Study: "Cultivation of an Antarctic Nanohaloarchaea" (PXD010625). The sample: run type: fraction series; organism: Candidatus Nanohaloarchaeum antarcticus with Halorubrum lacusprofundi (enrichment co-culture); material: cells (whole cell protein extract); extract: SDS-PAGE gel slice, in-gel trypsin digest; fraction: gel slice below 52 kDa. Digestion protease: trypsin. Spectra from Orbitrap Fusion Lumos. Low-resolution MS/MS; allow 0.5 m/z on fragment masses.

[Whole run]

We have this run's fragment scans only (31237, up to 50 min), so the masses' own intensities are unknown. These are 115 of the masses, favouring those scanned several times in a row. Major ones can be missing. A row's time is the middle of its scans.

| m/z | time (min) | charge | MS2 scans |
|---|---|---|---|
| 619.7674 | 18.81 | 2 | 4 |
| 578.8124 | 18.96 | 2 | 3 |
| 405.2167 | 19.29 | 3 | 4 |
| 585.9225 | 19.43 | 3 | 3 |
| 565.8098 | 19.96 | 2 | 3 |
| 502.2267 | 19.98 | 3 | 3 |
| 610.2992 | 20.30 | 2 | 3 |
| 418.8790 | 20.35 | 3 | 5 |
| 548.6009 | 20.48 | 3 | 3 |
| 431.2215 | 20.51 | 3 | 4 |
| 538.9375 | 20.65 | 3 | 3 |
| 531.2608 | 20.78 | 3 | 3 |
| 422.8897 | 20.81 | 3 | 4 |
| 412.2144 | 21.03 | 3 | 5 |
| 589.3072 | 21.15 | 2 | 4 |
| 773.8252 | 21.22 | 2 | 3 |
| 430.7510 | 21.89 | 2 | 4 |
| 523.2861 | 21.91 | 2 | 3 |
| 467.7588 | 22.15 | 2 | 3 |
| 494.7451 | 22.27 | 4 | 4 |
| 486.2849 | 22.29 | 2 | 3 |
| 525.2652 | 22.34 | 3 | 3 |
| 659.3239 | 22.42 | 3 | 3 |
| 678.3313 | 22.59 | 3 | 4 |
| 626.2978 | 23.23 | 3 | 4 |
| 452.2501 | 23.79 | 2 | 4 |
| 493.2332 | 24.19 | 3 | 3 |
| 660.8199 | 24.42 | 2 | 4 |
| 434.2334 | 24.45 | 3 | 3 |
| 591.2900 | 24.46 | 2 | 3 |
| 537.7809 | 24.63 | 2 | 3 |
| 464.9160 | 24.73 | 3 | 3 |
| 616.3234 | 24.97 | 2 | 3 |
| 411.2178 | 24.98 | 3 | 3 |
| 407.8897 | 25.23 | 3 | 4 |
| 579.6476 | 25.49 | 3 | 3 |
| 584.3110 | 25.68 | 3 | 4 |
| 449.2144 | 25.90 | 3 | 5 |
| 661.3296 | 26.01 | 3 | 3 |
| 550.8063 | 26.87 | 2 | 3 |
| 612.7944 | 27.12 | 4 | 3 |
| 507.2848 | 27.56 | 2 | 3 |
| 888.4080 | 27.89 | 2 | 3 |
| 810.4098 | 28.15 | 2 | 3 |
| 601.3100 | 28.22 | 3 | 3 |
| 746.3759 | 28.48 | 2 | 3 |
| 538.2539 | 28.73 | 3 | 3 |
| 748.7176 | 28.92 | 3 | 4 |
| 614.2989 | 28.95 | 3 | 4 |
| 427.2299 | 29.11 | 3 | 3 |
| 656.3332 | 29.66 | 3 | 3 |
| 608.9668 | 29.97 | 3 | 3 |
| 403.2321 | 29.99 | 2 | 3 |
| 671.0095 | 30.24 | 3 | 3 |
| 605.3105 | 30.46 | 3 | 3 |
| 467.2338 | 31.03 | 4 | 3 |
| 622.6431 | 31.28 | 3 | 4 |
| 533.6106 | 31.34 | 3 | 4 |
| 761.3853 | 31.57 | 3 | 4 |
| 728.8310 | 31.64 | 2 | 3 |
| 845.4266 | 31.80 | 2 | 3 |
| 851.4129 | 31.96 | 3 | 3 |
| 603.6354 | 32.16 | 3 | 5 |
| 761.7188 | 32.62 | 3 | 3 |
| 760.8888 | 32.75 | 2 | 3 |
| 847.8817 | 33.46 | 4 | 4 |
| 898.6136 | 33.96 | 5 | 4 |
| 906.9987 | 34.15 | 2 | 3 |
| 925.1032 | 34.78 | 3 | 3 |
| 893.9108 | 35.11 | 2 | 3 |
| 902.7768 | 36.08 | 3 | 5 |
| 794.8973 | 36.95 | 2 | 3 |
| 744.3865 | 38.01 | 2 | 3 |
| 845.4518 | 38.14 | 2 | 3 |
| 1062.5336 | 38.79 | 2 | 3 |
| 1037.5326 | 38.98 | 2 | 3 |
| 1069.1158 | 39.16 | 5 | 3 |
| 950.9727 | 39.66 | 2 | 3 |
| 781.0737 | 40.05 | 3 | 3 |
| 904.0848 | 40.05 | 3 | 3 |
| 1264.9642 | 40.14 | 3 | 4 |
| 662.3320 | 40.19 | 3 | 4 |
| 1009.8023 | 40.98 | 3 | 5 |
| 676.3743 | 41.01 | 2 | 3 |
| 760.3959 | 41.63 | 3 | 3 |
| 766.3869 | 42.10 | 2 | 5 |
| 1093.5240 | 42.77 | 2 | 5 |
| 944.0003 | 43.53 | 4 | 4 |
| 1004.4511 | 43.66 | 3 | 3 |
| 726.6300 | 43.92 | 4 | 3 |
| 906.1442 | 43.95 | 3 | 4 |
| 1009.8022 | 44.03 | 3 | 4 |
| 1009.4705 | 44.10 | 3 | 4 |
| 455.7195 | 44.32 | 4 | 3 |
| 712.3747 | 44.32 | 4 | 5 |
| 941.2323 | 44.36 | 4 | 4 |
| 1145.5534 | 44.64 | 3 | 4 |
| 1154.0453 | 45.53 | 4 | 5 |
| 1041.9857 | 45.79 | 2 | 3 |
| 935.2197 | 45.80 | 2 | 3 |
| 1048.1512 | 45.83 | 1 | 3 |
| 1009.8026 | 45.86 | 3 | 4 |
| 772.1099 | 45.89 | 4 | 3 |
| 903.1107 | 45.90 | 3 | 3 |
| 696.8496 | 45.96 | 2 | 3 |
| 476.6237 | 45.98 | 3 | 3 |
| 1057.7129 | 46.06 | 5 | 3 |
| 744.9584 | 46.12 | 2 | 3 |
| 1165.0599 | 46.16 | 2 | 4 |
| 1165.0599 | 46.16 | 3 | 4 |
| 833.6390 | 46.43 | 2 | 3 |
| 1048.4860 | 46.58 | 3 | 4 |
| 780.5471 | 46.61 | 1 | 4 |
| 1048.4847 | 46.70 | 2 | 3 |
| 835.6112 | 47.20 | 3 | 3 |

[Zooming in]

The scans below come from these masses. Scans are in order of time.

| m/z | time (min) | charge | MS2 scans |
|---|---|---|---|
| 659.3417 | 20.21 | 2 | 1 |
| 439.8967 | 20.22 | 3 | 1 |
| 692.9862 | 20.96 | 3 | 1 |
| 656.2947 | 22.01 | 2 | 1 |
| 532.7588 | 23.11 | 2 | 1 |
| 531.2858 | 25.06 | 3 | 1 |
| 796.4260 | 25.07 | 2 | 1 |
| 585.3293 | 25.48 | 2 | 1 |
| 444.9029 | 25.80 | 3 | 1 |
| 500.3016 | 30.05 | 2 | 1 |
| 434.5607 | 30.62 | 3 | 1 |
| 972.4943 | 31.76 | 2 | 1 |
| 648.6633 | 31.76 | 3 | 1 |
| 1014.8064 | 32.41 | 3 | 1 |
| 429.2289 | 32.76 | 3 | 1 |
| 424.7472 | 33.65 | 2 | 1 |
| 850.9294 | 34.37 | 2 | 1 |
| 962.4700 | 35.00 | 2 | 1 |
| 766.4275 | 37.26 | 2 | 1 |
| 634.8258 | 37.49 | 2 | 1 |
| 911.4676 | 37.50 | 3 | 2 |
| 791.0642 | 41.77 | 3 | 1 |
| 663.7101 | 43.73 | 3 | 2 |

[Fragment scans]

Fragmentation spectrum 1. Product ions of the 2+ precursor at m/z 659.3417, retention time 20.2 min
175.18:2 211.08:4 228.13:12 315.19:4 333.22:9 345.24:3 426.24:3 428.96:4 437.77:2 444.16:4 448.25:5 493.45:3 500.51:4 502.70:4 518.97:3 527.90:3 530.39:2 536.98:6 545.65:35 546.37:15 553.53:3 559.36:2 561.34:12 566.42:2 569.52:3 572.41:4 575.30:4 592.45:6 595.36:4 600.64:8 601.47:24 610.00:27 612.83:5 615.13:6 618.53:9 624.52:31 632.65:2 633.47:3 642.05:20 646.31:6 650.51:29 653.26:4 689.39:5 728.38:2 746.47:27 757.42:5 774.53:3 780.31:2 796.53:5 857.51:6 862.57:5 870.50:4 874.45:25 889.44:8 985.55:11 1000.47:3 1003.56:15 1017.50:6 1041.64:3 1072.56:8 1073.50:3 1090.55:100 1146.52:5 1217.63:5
Fragment ions: {"175.18": "y1", "211.08": "b2-17", "228.13": "b2", "333.22": "y3", "345.24": "y6(2+)", "426.24": "b4-18", "437.77": "y8(2+)", "444.16": "b4", "448.25": "y4", "545.65": "y10(2+)", "561.34": "y5", "610.00": "y11(2+)", "650.51": "precursor-18(2+)", "689.39": "y6", "728.38": "y7-18", "746.47": "y7", "757.42": "b7", "857.51": "y8-17", "870.50": "b8", "874.45": "y8", "985.55": "b9", "1003.56": "y9", "1090.55": "y10"}
Ranked matches:
* VQSEQGKLDSAR | 99%

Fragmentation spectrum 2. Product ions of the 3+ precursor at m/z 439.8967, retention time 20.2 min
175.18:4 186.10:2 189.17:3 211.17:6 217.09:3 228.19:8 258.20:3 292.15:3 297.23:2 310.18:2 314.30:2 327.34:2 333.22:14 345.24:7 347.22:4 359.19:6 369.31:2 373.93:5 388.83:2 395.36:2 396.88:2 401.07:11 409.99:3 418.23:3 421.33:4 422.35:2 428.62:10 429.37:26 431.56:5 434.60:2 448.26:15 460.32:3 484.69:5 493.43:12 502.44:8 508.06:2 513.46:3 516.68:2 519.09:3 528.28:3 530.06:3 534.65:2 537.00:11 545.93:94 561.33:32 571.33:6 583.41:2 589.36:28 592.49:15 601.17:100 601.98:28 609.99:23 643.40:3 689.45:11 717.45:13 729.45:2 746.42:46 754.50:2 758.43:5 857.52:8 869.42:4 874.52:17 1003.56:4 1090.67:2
Same neutral mass as scan 1, in a different charge state and at about the same time. The peaks in common include that scan's y6, y6(2+), y7, y8, y9, y10, y10(2+) and y11(2+).
Fragment ions: {"175.18": "y1", "211.17": "b2-17", "228.19": "b2", "333.22": "y3", "345.24": "y6(2+)", "373.93": "y7(2+)", "448.26": "y4", "493.43": "b9(2+) or y9-18(2+)", "502.44": "y9(2+)", "537.00": "b10(2+) or y10-18(2+)", "545.93": "y10(2+)", "561.33": "y5", "609.99": "y11(2+)", "689.45": "y6", "746.42": "y7", "857.52": "y8-17", "874.52": "y8", "1003.56": "y9", "1090.67": "y10"}
Ranked matches:
* VQSEQGKLDSAR | 99%

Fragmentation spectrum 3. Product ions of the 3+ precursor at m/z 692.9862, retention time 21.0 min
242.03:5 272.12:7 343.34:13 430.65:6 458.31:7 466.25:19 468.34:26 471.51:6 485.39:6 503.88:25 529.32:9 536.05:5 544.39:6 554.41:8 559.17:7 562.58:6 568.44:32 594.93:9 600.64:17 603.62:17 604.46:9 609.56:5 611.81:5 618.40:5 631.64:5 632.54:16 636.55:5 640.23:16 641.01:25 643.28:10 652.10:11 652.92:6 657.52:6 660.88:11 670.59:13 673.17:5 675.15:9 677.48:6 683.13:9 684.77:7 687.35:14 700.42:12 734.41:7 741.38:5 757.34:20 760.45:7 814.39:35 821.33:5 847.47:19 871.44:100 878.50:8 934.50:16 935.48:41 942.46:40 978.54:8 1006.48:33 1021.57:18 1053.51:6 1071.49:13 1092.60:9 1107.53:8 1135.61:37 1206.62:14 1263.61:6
Fragment ions: {"272.12": "y2", "343.34": "y3", "458.31": "y4", "466.25": "b4", "468.34": "b11(2+)", "503.88": "b12(2+)", "529.32": "y5", "568.44": "b13(2+)", "594.93": "b14-18(2+)", "600.64": "y14(2+)", "603.62": "b14(2+)", "632.54": "b15(2+)", "643.28": "y6", "660.88": "b16(2+)", "677.48": "b7", "687.35": "precursor-18(3+)", "700.42": "y7", "734.41": "b8", "757.34": "y8", "814.39": "y9", "821.33": "b9", "871.44": "y10", "878.50": "b10", "935.48": "b11", "942.46": "y11", "1006.48": "b12", "1053.51": "y12-18", "1071.49": "y12", "1135.61": "b13", "1206.62": "b14", "1263.61": "b15"}
Ranked matches:
* RPPDPGGGSGGAEAGGGGNADAPR | 99%

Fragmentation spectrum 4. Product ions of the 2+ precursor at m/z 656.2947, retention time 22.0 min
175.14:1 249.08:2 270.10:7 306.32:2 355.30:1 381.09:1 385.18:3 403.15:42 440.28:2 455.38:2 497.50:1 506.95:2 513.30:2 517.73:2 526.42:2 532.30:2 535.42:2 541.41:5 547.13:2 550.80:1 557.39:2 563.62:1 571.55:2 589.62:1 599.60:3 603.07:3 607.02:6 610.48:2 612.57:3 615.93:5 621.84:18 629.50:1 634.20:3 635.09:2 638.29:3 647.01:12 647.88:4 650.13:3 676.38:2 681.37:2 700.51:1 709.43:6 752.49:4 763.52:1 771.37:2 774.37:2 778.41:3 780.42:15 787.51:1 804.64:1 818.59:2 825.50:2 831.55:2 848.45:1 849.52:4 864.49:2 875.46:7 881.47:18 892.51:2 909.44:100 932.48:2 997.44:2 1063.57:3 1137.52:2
Fragment ions: {"385.18": "y4-18", "403.15": "y4", "541.41": "b5", "638.29": "b6", "647.01": "precursor-18(2+)", "709.43": "b7", "752.49": "a8", "771.37": "y8", "780.42": "b8", "881.47": "a9", "892.51": "b9-17", "909.44": "b9", "1063.57": "b11"}
Ranked matches:
* RGPETPAAEPGDD | 99%

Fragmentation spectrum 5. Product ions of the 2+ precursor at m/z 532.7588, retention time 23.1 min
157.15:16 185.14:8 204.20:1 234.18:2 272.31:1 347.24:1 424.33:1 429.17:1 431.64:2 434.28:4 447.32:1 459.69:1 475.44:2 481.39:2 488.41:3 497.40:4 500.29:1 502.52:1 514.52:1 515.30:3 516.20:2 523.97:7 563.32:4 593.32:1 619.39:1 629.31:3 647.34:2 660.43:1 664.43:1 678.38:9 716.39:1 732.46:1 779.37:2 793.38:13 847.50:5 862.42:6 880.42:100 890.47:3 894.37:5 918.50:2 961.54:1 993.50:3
Fragment ions: {"157.15": "a2", "185.14": "b2", "234.18": "y2", "347.24": "y3", "434.28": "y4", "488.41": "y9-18(2+)", "497.40": "y9(2+)", "523.97": "precursor-18(2+)", "563.32": "y5", "678.38": "y6", "793.38": "y7", "862.42": "y8-18", "880.42": "y8", "890.47": "a9", "993.50": "y9"}
Ranked matches:
* ALSDDESISK | 99%

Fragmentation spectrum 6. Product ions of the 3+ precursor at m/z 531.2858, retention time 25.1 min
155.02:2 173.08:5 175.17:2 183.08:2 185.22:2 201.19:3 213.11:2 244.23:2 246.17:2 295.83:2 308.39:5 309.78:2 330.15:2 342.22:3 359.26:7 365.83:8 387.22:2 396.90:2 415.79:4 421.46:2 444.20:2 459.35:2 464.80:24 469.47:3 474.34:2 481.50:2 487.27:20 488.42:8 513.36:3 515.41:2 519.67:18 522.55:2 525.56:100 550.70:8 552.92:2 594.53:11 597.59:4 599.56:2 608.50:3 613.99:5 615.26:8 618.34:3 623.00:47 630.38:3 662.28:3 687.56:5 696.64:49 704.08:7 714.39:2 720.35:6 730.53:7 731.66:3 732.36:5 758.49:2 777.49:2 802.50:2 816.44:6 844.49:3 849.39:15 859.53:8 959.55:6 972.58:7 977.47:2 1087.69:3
Fragment ions: {"173.08": "a2", "175.17": "y1", "183.08": "b2-18", "201.19": "b2", "308.39": "y5(2+)", "342.22": "y3-17", "359.26": "y3", "365.83": "y6(2+)", "464.80": "y12(3+)", "487.27": "y4", "488.42": "y4 iso1", "525.56": "precursor-18(3+)", "594.53": "y10(2+)", "615.26": "y5", "623.00": "y11(2+)", "696.64": "y12(2+)", "730.53": "y6", "731.66": "y6 iso1", "844.49": "b8-18", "859.53": "y7", "972.58": "y8", "977.47": "b9"}
Ranked matches:
* EAFGSKLEDKQALR | 99%

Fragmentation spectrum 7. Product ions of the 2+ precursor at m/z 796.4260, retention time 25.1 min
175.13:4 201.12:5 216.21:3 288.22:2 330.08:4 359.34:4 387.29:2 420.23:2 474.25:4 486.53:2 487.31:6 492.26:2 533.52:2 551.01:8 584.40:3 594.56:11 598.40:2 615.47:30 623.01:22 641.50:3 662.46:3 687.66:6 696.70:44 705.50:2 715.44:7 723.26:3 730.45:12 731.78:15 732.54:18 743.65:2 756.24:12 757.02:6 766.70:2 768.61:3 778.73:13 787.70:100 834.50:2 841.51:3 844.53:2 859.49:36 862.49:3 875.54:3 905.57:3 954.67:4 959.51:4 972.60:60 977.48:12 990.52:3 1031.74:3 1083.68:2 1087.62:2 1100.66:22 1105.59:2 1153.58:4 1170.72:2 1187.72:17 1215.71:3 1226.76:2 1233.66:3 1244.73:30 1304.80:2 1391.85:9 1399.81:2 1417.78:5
The same neutral mass as scan 6, in a different charge state and at about the same time. Recurring here: scan 6's y4, y5, y6, y7, y8, y10(2+), y11(2+) and y12(2+).
Fragment ions: {"175.13": "y1", "201.12": "b2", "288.22": "y2", "330.08": "b3-18", "359.34": "y3", "387.29": "b4-18", "474.25": "b5-18", "487.31": "y4", "492.26": "b5", "551.01": "y9(2+)", "594.56": "y10(2+)", "598.40": "y5-17", "615.47": "y5", "623.01": "y11(2+)", "696.70": "y12(2+)", "705.50": "a7", "715.44": "b7-18", "730.45": "y6", "731.78": "y13(2+)", "787.70": "precursor-18(2+)", "834.50": "a8", "841.51": "y7-18", "844.53": "b8-18", "859.49": "y7", "862.49": "b8", "954.67": "y8-18", "959.51": "b9-18", "972.60": "y8", "977.48": "b9", "1083.68": "y9-17", "1087.62": "b10-18", "1100.66": "y9", "1105.59": "b10", "1170.72": "y10-17", "1187.72": "y10", "1215.71": "b11-18", "1226.76": "y11-18", "1233.66": "b11", "1244.73": "y11", "1304.80": "b12", "1391.85": "y12", "1399.81": "b13-18", "1417.78": "b13"}
Ranked matches:
* EAFGSKLEDKQALR | 99%

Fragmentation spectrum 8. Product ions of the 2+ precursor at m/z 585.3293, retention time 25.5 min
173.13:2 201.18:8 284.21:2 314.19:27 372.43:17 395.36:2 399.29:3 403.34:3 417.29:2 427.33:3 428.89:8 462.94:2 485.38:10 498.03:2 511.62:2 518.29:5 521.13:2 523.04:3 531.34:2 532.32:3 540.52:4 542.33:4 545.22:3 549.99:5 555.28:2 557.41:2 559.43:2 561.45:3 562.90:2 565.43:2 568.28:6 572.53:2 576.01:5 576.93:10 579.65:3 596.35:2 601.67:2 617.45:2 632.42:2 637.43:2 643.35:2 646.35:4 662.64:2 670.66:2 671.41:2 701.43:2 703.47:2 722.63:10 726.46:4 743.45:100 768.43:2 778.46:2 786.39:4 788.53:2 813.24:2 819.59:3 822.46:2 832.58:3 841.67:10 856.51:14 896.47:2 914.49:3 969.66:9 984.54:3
Fragment ions: {"173.13": "a2", "201.18": "b2", "314.19": "b3", "372.43": "y6(2+)", "399.29": "a4", "403.34": "y3", "427.33": "b4", "428.89": "y7(2+)", "485.38": "y8(2+)", "518.29": "y4", "549.99": "y9(2+)", "646.35": "y5", "726.46": "y6-17", "743.45": "y6", "856.51": "y7", "969.66": "y8"}
Ranked matches:
* AELLPKDRVE | 99%

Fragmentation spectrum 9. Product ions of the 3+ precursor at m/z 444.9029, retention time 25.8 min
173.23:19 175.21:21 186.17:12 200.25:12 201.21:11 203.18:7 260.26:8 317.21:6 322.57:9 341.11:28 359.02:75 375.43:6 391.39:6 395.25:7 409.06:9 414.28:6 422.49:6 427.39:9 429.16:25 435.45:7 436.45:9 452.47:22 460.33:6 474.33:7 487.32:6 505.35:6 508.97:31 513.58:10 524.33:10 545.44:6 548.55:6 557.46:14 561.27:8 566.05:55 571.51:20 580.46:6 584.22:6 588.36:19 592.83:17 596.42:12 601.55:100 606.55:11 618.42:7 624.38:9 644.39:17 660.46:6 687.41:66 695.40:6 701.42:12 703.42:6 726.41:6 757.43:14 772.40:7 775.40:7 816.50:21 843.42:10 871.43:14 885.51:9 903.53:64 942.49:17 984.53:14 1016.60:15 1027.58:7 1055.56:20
Fragment ions: no assignments
Ranked matches: no confident match

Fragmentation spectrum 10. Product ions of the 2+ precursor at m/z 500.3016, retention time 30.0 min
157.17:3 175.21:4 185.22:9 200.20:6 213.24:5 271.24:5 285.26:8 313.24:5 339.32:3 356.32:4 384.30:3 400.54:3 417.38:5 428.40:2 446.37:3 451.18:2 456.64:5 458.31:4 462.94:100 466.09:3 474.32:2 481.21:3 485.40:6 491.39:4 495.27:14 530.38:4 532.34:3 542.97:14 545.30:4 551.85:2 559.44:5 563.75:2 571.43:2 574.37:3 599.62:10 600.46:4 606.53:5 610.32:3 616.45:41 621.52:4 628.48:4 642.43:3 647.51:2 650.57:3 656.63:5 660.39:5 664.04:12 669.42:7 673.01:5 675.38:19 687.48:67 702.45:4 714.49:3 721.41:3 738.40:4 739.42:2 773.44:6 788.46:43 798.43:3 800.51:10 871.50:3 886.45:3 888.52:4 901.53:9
Fragment ions: {"157.17": "y1-18", "175.21": "y1", "200.20": "b3", "285.26": "a4", "313.24": "b4", "356.32": "a5", "384.30": "b5", "458.31": "y4", "559.44": "y5", "616.45": "y6", "669.42": "y7-18", "687.48": "y7", "800.51": "y8", "871.50": "y9"}
Ranked matches:
* AGAIAGTLIGR | 99%

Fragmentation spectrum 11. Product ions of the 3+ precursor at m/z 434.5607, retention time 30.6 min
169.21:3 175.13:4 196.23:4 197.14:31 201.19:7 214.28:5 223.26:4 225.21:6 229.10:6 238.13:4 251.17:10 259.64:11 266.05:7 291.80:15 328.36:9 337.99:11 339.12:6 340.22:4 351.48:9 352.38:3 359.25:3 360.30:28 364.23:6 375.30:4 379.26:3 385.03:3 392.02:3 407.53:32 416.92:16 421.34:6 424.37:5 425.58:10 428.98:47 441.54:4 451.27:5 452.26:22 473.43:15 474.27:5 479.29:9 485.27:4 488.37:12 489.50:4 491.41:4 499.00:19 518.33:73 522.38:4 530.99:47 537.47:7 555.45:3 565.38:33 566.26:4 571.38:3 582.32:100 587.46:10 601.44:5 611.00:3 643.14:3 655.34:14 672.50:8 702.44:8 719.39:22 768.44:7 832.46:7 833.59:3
Fragment ions: {"175.13": "y1", "214.28": "a2", "225.21": "b2-17", "291.80": "y4(2+)", "337.99": "y2", "360.30": "y5(2+)", "416.92": "y6(2+)", "428.98": "precursor-18(3+)", "452.26": "b4-18", "473.43": "y7(2+)", "485.27": "y3", "530.99": "y8(2+)", "565.38": "b5-18 or y4-17", "582.32": "y4", "587.46": "y9(2+)", "719.39": "y5", "832.46": "y6", "833.59": "y6 iso1"}
Ranked matches:
* QLDLLHPM(ox)YR | 99%

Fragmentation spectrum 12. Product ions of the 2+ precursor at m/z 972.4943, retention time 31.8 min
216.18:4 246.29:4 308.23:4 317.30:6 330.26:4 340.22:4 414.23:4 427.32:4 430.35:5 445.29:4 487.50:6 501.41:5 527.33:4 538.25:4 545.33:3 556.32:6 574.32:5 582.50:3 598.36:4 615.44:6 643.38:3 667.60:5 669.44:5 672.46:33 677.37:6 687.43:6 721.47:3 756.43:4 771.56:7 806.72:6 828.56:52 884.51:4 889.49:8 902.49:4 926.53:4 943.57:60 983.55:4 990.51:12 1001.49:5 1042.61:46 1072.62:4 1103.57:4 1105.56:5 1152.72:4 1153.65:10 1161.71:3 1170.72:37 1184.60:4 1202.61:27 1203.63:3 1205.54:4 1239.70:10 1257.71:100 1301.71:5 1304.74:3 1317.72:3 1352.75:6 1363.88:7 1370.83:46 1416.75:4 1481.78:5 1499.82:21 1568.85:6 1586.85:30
Fragment ions: {"246.29": "y2", "317.30": "y3", "330.26": "a4", "340.22": "b4-18", "427.32": "b5-18", "430.35": "y4", "445.29": "b5", "501.41": "y5", "556.32": "b6-18", "574.32": "b6", "598.36": "y6-17", "615.44": "y6", "669.44": "b7-18", "672.46": "y7", "687.43": "b7", "756.43": "b8-18", "771.56": "y8", "828.56": "y9", "884.51": "b9-18", "902.49": "b9", "926.53": "y10-17", "943.57": "y10", "983.55": "b10-18", "1001.49": "b10", "1042.61": "y11", "1152.72": "y12-18", "1153.65": "y12-17", "1170.72": "y12", "1239.70": "y13-18", "1257.71": "y13", "1301.71": "a14", "1352.75": "y14-18", "1370.83": "y14", "1481.78": "y15-18", "1499.82": "y15", "1568.85": "y16-18", "1586.85": "y16"}
Ranked matches:
* AASQSELSQVDGVGNALAAR | 99%

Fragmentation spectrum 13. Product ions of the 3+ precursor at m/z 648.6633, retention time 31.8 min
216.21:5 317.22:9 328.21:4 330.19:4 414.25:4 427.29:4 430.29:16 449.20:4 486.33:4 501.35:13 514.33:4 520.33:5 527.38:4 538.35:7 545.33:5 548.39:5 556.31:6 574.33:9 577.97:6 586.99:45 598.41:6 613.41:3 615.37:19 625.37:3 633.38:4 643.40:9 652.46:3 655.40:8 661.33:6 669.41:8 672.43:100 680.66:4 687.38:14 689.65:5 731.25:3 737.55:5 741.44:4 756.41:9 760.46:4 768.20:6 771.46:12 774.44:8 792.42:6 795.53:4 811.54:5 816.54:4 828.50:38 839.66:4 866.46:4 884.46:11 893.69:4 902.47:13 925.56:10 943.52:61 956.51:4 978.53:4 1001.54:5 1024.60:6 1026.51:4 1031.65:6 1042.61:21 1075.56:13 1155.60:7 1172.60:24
The same neutral mass as scan 12, at another charge and at about the same time. The peaks in common include that scan's y4, y5, y6, y7, y8, y9, y10 and y11.
Fragment ions: {"317.22": "y3", "330.19": "a4", "427.29": "b5-18", "430.29": "y4", "501.35": "y5", "556.31": "b6-18", "574.33": "b6", "586.99": "b12(2+)", "598.41": "y6-17", "615.37": "y6", "655.40": "y7-17", "669.41": "b7-18", "672.43": "y7", "687.38": "b7", "756.41": "b8-18", "771.46": "y8", "774.44": "b8", "811.54": "y9-17", "828.50": "y9", "884.46": "b9-18", "902.47": "b9", "925.56": "y10-18", "943.52": "y10", "1001.54": "b10", "1024.60": "y11-18", "1042.61": "y11", "1155.60": "b12-18"}
Ranked matches:
* AASQSELSQVDGVGNALAAR | 99%

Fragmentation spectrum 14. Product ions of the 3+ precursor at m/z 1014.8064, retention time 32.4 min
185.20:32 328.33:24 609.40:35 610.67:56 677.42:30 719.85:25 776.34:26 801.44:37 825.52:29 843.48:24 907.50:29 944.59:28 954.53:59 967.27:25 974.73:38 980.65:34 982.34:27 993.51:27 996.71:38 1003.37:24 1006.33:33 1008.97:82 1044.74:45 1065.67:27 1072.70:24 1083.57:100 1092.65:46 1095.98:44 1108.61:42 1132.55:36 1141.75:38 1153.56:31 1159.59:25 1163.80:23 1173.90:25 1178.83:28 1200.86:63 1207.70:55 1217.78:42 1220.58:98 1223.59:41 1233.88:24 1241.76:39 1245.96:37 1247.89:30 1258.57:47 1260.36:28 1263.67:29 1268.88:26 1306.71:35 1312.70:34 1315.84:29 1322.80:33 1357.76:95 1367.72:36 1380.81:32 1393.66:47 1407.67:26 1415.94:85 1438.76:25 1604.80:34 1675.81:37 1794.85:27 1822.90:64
Fragment ions: {"185.20": "a2", "609.40": "y5", "610.67": "y15(3+) or y10(2+)", "719.85": "y12(2+)", "801.44": "y21(3+)", "825.52": "y7", "954.53": "y8", "980.65": "b18(2+)", "1008.97": "precursor-18(3+)", "1083.57": "y9", "1163.80": "y20-18(2+)", "1200.86": "y21(2+)", "1217.78": "b22(2+)", "1220.58": "y10", "1258.57": "y22(2+)", "1312.70": "b13", "1315.84": "y23(2+)", "1367.72": "y11", "1415.94": "y25(2+)", "1438.76": "y12", "1604.80": "b15", "1675.81": "b16", "1794.85": "a17", "1822.90": "b17"}
Ranked matches:
* VLAENDGERAGTVYEAFHEETDLGYTR | 99%

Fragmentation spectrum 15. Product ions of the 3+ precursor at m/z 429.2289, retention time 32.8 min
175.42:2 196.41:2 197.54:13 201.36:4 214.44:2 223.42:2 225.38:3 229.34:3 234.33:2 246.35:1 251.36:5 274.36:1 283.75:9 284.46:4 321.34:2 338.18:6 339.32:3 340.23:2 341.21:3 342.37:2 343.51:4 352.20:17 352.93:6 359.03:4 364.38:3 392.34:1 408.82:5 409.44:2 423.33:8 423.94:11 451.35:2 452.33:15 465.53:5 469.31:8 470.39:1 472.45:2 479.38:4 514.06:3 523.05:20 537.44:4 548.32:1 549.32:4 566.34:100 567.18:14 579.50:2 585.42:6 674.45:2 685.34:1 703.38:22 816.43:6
Against scan 11, this peptide measures about 16.00 Da lighter. Recurring here: that scan's y2. Moved by the same mass, divided by the ion's charge: scan 11's y3 to 469.31, y4 to 566.34, y5 to 703.38, y6 to 816.43, y6(2+) to 408.82.
Fragment ions: {"338.18": "y2", "408.82": "y6(2+)", "423.33": "precursor-18(3+)", "451.35": "y3-18", "452.33": "b4-18", "465.53": "y7(2+)", "469.31": "y3", "523.05": "y8(2+)", "549.32": "y4-17", "566.34": "y4", "567.18": "y4 iso1", "703.38": "y5", "816.43": "y6"}
Ranked matches:
* QLDLLHPMYR | 99%

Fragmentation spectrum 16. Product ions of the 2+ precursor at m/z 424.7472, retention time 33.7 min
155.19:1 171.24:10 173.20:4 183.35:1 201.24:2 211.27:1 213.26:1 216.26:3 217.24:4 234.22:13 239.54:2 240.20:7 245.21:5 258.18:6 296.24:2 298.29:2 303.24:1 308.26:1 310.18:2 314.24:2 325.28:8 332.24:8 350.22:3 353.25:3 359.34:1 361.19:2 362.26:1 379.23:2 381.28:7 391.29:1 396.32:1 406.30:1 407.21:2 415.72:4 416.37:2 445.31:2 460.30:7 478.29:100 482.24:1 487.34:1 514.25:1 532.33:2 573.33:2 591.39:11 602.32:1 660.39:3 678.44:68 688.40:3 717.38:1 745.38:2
Fragment ions: {"171.24": "b2", "216.26": "y2-18", "217.24": "y2-17", "234.22": "y2", "240.20": "b3-18", "258.18": "b3", "353.25": "b4-18", "381.28": "y3", "415.72": "precursor-18(2+)", "460.30": "y4-18", "478.29": "y4", "573.33": "y5-18", "591.39": "y5", "660.39": "y6-18", "678.44": "y6"}
Ranked matches:
* GLSLPFSK | 99%

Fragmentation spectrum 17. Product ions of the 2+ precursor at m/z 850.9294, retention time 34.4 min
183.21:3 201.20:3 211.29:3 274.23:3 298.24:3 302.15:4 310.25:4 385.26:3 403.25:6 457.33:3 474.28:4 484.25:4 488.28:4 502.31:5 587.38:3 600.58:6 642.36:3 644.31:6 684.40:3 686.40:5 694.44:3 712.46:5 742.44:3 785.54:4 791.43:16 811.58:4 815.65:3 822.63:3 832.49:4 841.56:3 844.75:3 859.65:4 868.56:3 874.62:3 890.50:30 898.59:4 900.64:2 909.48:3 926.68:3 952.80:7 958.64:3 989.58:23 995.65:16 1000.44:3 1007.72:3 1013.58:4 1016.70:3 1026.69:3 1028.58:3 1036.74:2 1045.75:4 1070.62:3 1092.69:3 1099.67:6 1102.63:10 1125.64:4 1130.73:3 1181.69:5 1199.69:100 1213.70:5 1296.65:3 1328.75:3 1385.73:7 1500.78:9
Fragment ions: {"183.21": "b2-18", "201.20": "b2", "298.24": "b3-18", "302.15": "y3-18", "474.28": "a5", "484.25": "b5-18", "488.28": "y5", "502.31": "b5", "600.58": "y11(2+)", "644.31": "y6", "684.40": "a7", "694.44": "b7-18", "712.46": "b7", "791.43": "y7", "811.58": "b8", "890.50": "y8", "989.58": "y9", "1102.63": "y10", "1181.69": "y11-18", "1199.69": "y11", "1213.70": "b11", "1328.75": "y12", "1385.73": "y13", "1500.78": "y14"}
Ranked matches:
* VTDGEPLVVFRPADGE | 99%

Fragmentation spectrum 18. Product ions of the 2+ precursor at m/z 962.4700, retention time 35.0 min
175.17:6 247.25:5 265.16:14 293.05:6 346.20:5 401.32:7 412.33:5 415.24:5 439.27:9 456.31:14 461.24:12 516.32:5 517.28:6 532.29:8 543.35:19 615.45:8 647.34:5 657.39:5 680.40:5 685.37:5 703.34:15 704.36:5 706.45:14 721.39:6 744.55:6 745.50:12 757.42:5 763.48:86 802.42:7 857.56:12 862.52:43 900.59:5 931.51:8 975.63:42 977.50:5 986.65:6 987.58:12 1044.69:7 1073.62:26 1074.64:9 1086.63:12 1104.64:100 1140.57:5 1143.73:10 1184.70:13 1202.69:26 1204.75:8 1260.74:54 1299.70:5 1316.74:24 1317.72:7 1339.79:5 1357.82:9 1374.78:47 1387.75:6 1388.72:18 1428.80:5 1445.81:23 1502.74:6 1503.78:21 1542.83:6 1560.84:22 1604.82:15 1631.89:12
Fragment ions: {"175.17": "y1", "265.16": "a2", "293.05": "b2", "346.20": "b3-18", "439.27": "y4-17", "456.31": "y4", "461.24": "b4-18", "532.29": "b5-18", "543.35": "y5", "647.34": "b6-17", "703.34": "b7-18", "706.45": "y6", "721.39": "b7", "745.50": "y7-18", "763.48": "y7", "802.42": "b8-18", "862.52": "y8", "931.51": "b9-18", "975.63": "y9", "1086.63": "y10-18", "1104.64": "y10", "1260.74": "y12", "1357.82": "y13-17", "1374.78": "y13", "1428.80": "y14-17", "1445.81": "y14", "1542.83": "y15-18", "1560.84": "y15", "1631.89": "y16"}
Ranked matches:
* EYADANGVELVGYSPLAR | 90%

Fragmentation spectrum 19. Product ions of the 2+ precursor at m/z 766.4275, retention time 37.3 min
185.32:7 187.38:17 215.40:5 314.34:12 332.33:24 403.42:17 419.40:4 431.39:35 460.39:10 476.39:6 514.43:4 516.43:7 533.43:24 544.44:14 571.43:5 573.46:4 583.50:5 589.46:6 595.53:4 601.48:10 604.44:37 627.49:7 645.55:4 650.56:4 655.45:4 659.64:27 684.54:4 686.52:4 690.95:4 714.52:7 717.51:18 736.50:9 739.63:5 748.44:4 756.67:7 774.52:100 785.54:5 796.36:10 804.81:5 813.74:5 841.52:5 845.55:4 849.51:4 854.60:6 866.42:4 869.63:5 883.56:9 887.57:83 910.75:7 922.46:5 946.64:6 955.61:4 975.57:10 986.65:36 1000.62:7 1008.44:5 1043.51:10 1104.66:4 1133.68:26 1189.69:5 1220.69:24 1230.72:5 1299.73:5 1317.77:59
Fragment ions: {"187.38": "a2", "314.34": "y4-18", "332.33": "y4", "419.40": "y5", "476.39": "y6", "516.43": "y7-17", "533.43": "y7", "604.44": "y8", "627.49": "b6-18", "645.55": "b6", "659.64": "y15(2+)", "717.51": "y9", "774.52": "y10", "869.63": "y11-18", "887.57": "y11", "910.75": "b9-18", "986.65": "y12", "1133.68": "y13", "1220.69": "y14", "1299.73": "y15-18", "1317.77": "y15"}
Ranked matches:
* TIPSFVIGIAGGSGAGK | 99%

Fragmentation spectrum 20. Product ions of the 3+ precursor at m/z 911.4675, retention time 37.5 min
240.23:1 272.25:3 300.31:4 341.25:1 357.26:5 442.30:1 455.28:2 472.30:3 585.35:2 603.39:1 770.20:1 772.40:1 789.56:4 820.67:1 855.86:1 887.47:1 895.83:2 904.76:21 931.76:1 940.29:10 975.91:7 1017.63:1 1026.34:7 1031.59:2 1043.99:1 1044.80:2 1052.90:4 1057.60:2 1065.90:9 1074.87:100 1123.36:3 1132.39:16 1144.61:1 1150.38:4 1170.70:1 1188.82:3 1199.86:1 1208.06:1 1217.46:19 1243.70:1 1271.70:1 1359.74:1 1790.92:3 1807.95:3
Fragment ions: {"272.25": "a2", "300.31": "b2", "357.26": "b3", "585.35": "b5", "789.56": "y6", "904.76": "y16(2+) or y7", "940.29": "y17(2+)", "975.91": "y18(2+)", "1026.34": "y19(2+)", "1057.60": "y9-17", "1065.90": "y20-18(2+)", "1074.87": "y20(2+) or y9", "1123.36": "y21-18(2+)", "1132.39": "y21(2+)", "1188.82": "y22(2+)", "1217.46": "y23(2+)", "1790.92": "y16-17", "1807.95": "y16"}
Ranked matches:
* LWGLDPTAAPATSYTIGLDETERVR | 99%

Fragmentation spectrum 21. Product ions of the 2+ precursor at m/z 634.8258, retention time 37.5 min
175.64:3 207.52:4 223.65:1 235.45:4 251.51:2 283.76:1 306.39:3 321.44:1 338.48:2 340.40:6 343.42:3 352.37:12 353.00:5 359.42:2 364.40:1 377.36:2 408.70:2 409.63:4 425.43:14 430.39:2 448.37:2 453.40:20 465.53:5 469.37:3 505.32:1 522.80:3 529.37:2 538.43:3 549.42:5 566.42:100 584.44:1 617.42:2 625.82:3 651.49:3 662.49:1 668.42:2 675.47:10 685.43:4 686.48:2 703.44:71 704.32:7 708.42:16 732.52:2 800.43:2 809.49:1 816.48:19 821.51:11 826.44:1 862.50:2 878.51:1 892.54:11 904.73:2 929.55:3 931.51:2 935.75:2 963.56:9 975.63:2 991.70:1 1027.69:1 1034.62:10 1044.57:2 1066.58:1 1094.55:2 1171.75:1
Relative to scan 15, this peptide measures about 17.03 Da lighter. Shared peaks include that scan's y3, y5, y6, y7(2+) and y8(2+).
Fragment ions: {"352.37": "y5(2+) or b6(2+)", "425.43": "a4", "453.40": "b4", "465.53": "y7(2+)", "469.37": "y3", "522.80": "y8(2+)", "538.43": "a5", "566.42": "b5 or y4", "625.82": "precursor-18(2+)", "675.47": "a6", "703.44": "y5", "704.32": "y5 iso1", "800.43": "b7", "816.48": "y6", "929.55": "y7", "931.51": "b8", "1044.57": "y8", "1094.55": "b9"}
Ranked matches:
* (pyro)-QLDLLHPMYR | 99%

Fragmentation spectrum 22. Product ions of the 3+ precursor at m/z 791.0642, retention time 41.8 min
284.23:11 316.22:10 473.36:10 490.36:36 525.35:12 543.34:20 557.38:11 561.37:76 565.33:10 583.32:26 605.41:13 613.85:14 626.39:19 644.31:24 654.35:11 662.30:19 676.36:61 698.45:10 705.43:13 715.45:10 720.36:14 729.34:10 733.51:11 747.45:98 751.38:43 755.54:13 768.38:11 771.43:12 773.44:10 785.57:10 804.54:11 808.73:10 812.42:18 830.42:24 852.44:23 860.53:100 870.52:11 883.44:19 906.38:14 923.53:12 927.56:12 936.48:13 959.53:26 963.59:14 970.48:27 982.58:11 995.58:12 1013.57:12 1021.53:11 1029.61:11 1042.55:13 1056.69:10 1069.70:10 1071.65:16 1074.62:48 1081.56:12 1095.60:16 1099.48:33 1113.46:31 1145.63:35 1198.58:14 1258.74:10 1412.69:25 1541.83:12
Fragment ions: {"284.23": "b3-18", "490.36": "y4", "543.34": "y5-18 or b6-18", "557.38": "b12(2+)", "561.37": "y5", "613.85": "b13(2+)", "644.31": "b7-18", "662.30": "b7", "676.36": "y6", "747.45": "y7", "771.43": "y15(2+)", "812.42": "b9-18", "830.42": "b9", "860.53": "y8", "906.38": "y18(2+) or b19(2+)", "927.56": "b10", "959.53": "y9", "1042.55": "b11", "1074.62": "y10", "1099.48": "b23(2+)", "1113.46": "b12", "1145.63": "y11", "1258.74": "y12", "1412.69": "b15", "1541.83": "y15"}
Ranked matches:
* TEATSATPAPDALADVLADAPFAR | 99%

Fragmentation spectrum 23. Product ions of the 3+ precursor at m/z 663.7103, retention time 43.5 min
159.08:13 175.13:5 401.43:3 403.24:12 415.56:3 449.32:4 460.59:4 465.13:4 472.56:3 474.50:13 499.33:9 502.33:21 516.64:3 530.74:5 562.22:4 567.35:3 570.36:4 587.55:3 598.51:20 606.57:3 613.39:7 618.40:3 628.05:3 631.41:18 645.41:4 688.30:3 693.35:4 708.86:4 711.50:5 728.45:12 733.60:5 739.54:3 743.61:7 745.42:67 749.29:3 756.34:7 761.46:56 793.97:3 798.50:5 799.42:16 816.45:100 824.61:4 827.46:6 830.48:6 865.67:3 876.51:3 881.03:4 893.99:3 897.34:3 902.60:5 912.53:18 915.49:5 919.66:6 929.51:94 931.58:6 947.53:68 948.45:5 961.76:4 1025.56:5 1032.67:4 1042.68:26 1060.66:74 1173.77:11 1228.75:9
Fragment ions: {"159.08": "imm(W)", "175.13": "y1", "403.24": "y3", "474.50": "b8(2+)", "499.33": "b5", "502.33": "y4", "530.74": "b9(2+)", "587.55": "b10(2+)", "598.51": "b6", "613.39": "y5-18", "631.41": "y5", "728.45": "y6-17", "745.42": "y6", "761.46": "b7", "793.97": "b14(2+)", "798.50": "y7-18", "799.42": "y7-17", "816.45": "y7", "912.53": "y8-17", "929.51": "y8", "947.53": "b8", "948.45": "b8 iso1", "1025.56": "y9-17", "1042.68": "y9 or b9-18", "1060.66": "b9", "1173.77": "b10", "1228.75": "y10"}
Ranked matches:
* KALSVVYWLLANEVLDR | 99%

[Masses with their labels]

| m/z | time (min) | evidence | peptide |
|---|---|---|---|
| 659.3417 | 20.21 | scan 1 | VQSEQGKLDSAR |
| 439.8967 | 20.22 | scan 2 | VQSEQGKLDSAR |
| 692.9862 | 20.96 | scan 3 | RPPDPGGGSGGAEAGGGGNADAPR |
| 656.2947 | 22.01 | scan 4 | RGPETPAAEPGDD |
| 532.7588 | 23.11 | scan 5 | ALSDDESISK |
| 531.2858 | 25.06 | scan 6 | EAFGSKLEDKQALR |
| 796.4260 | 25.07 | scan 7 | EAFGSKLEDKQALR |
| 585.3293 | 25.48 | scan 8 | AELLPKDRVE |
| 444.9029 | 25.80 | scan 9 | unassigned |
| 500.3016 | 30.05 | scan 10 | AGAIAGTLIGR |
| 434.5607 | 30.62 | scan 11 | QLDLLHPM(ox)YR |
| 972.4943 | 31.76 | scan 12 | AASQSELSQVDGVGNALAAR |
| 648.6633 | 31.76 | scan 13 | AASQSELSQVDGVGNALAAR |
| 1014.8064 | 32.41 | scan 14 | VLAENDGERAGTVYEAFHEETDLGYTR |
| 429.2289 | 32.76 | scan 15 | QLDLLHPMYR |
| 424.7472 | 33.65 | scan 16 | GLSLPFSK |
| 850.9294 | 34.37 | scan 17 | VTDGEPLVVFRPADGE |
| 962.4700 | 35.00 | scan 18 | EYADANGVELVGYSPLAR |
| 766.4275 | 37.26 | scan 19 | TIPSFVIGIAGGSGAGK |
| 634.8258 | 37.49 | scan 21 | (pyro)-QLDLLHPMYR |
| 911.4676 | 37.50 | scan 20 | LWGLDPTAAPATSYTIGLDETERVR |
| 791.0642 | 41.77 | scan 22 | TEATSATPAPDALADVLADAPFAR |
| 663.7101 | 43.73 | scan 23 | KALSVVYWLLANEVLDR |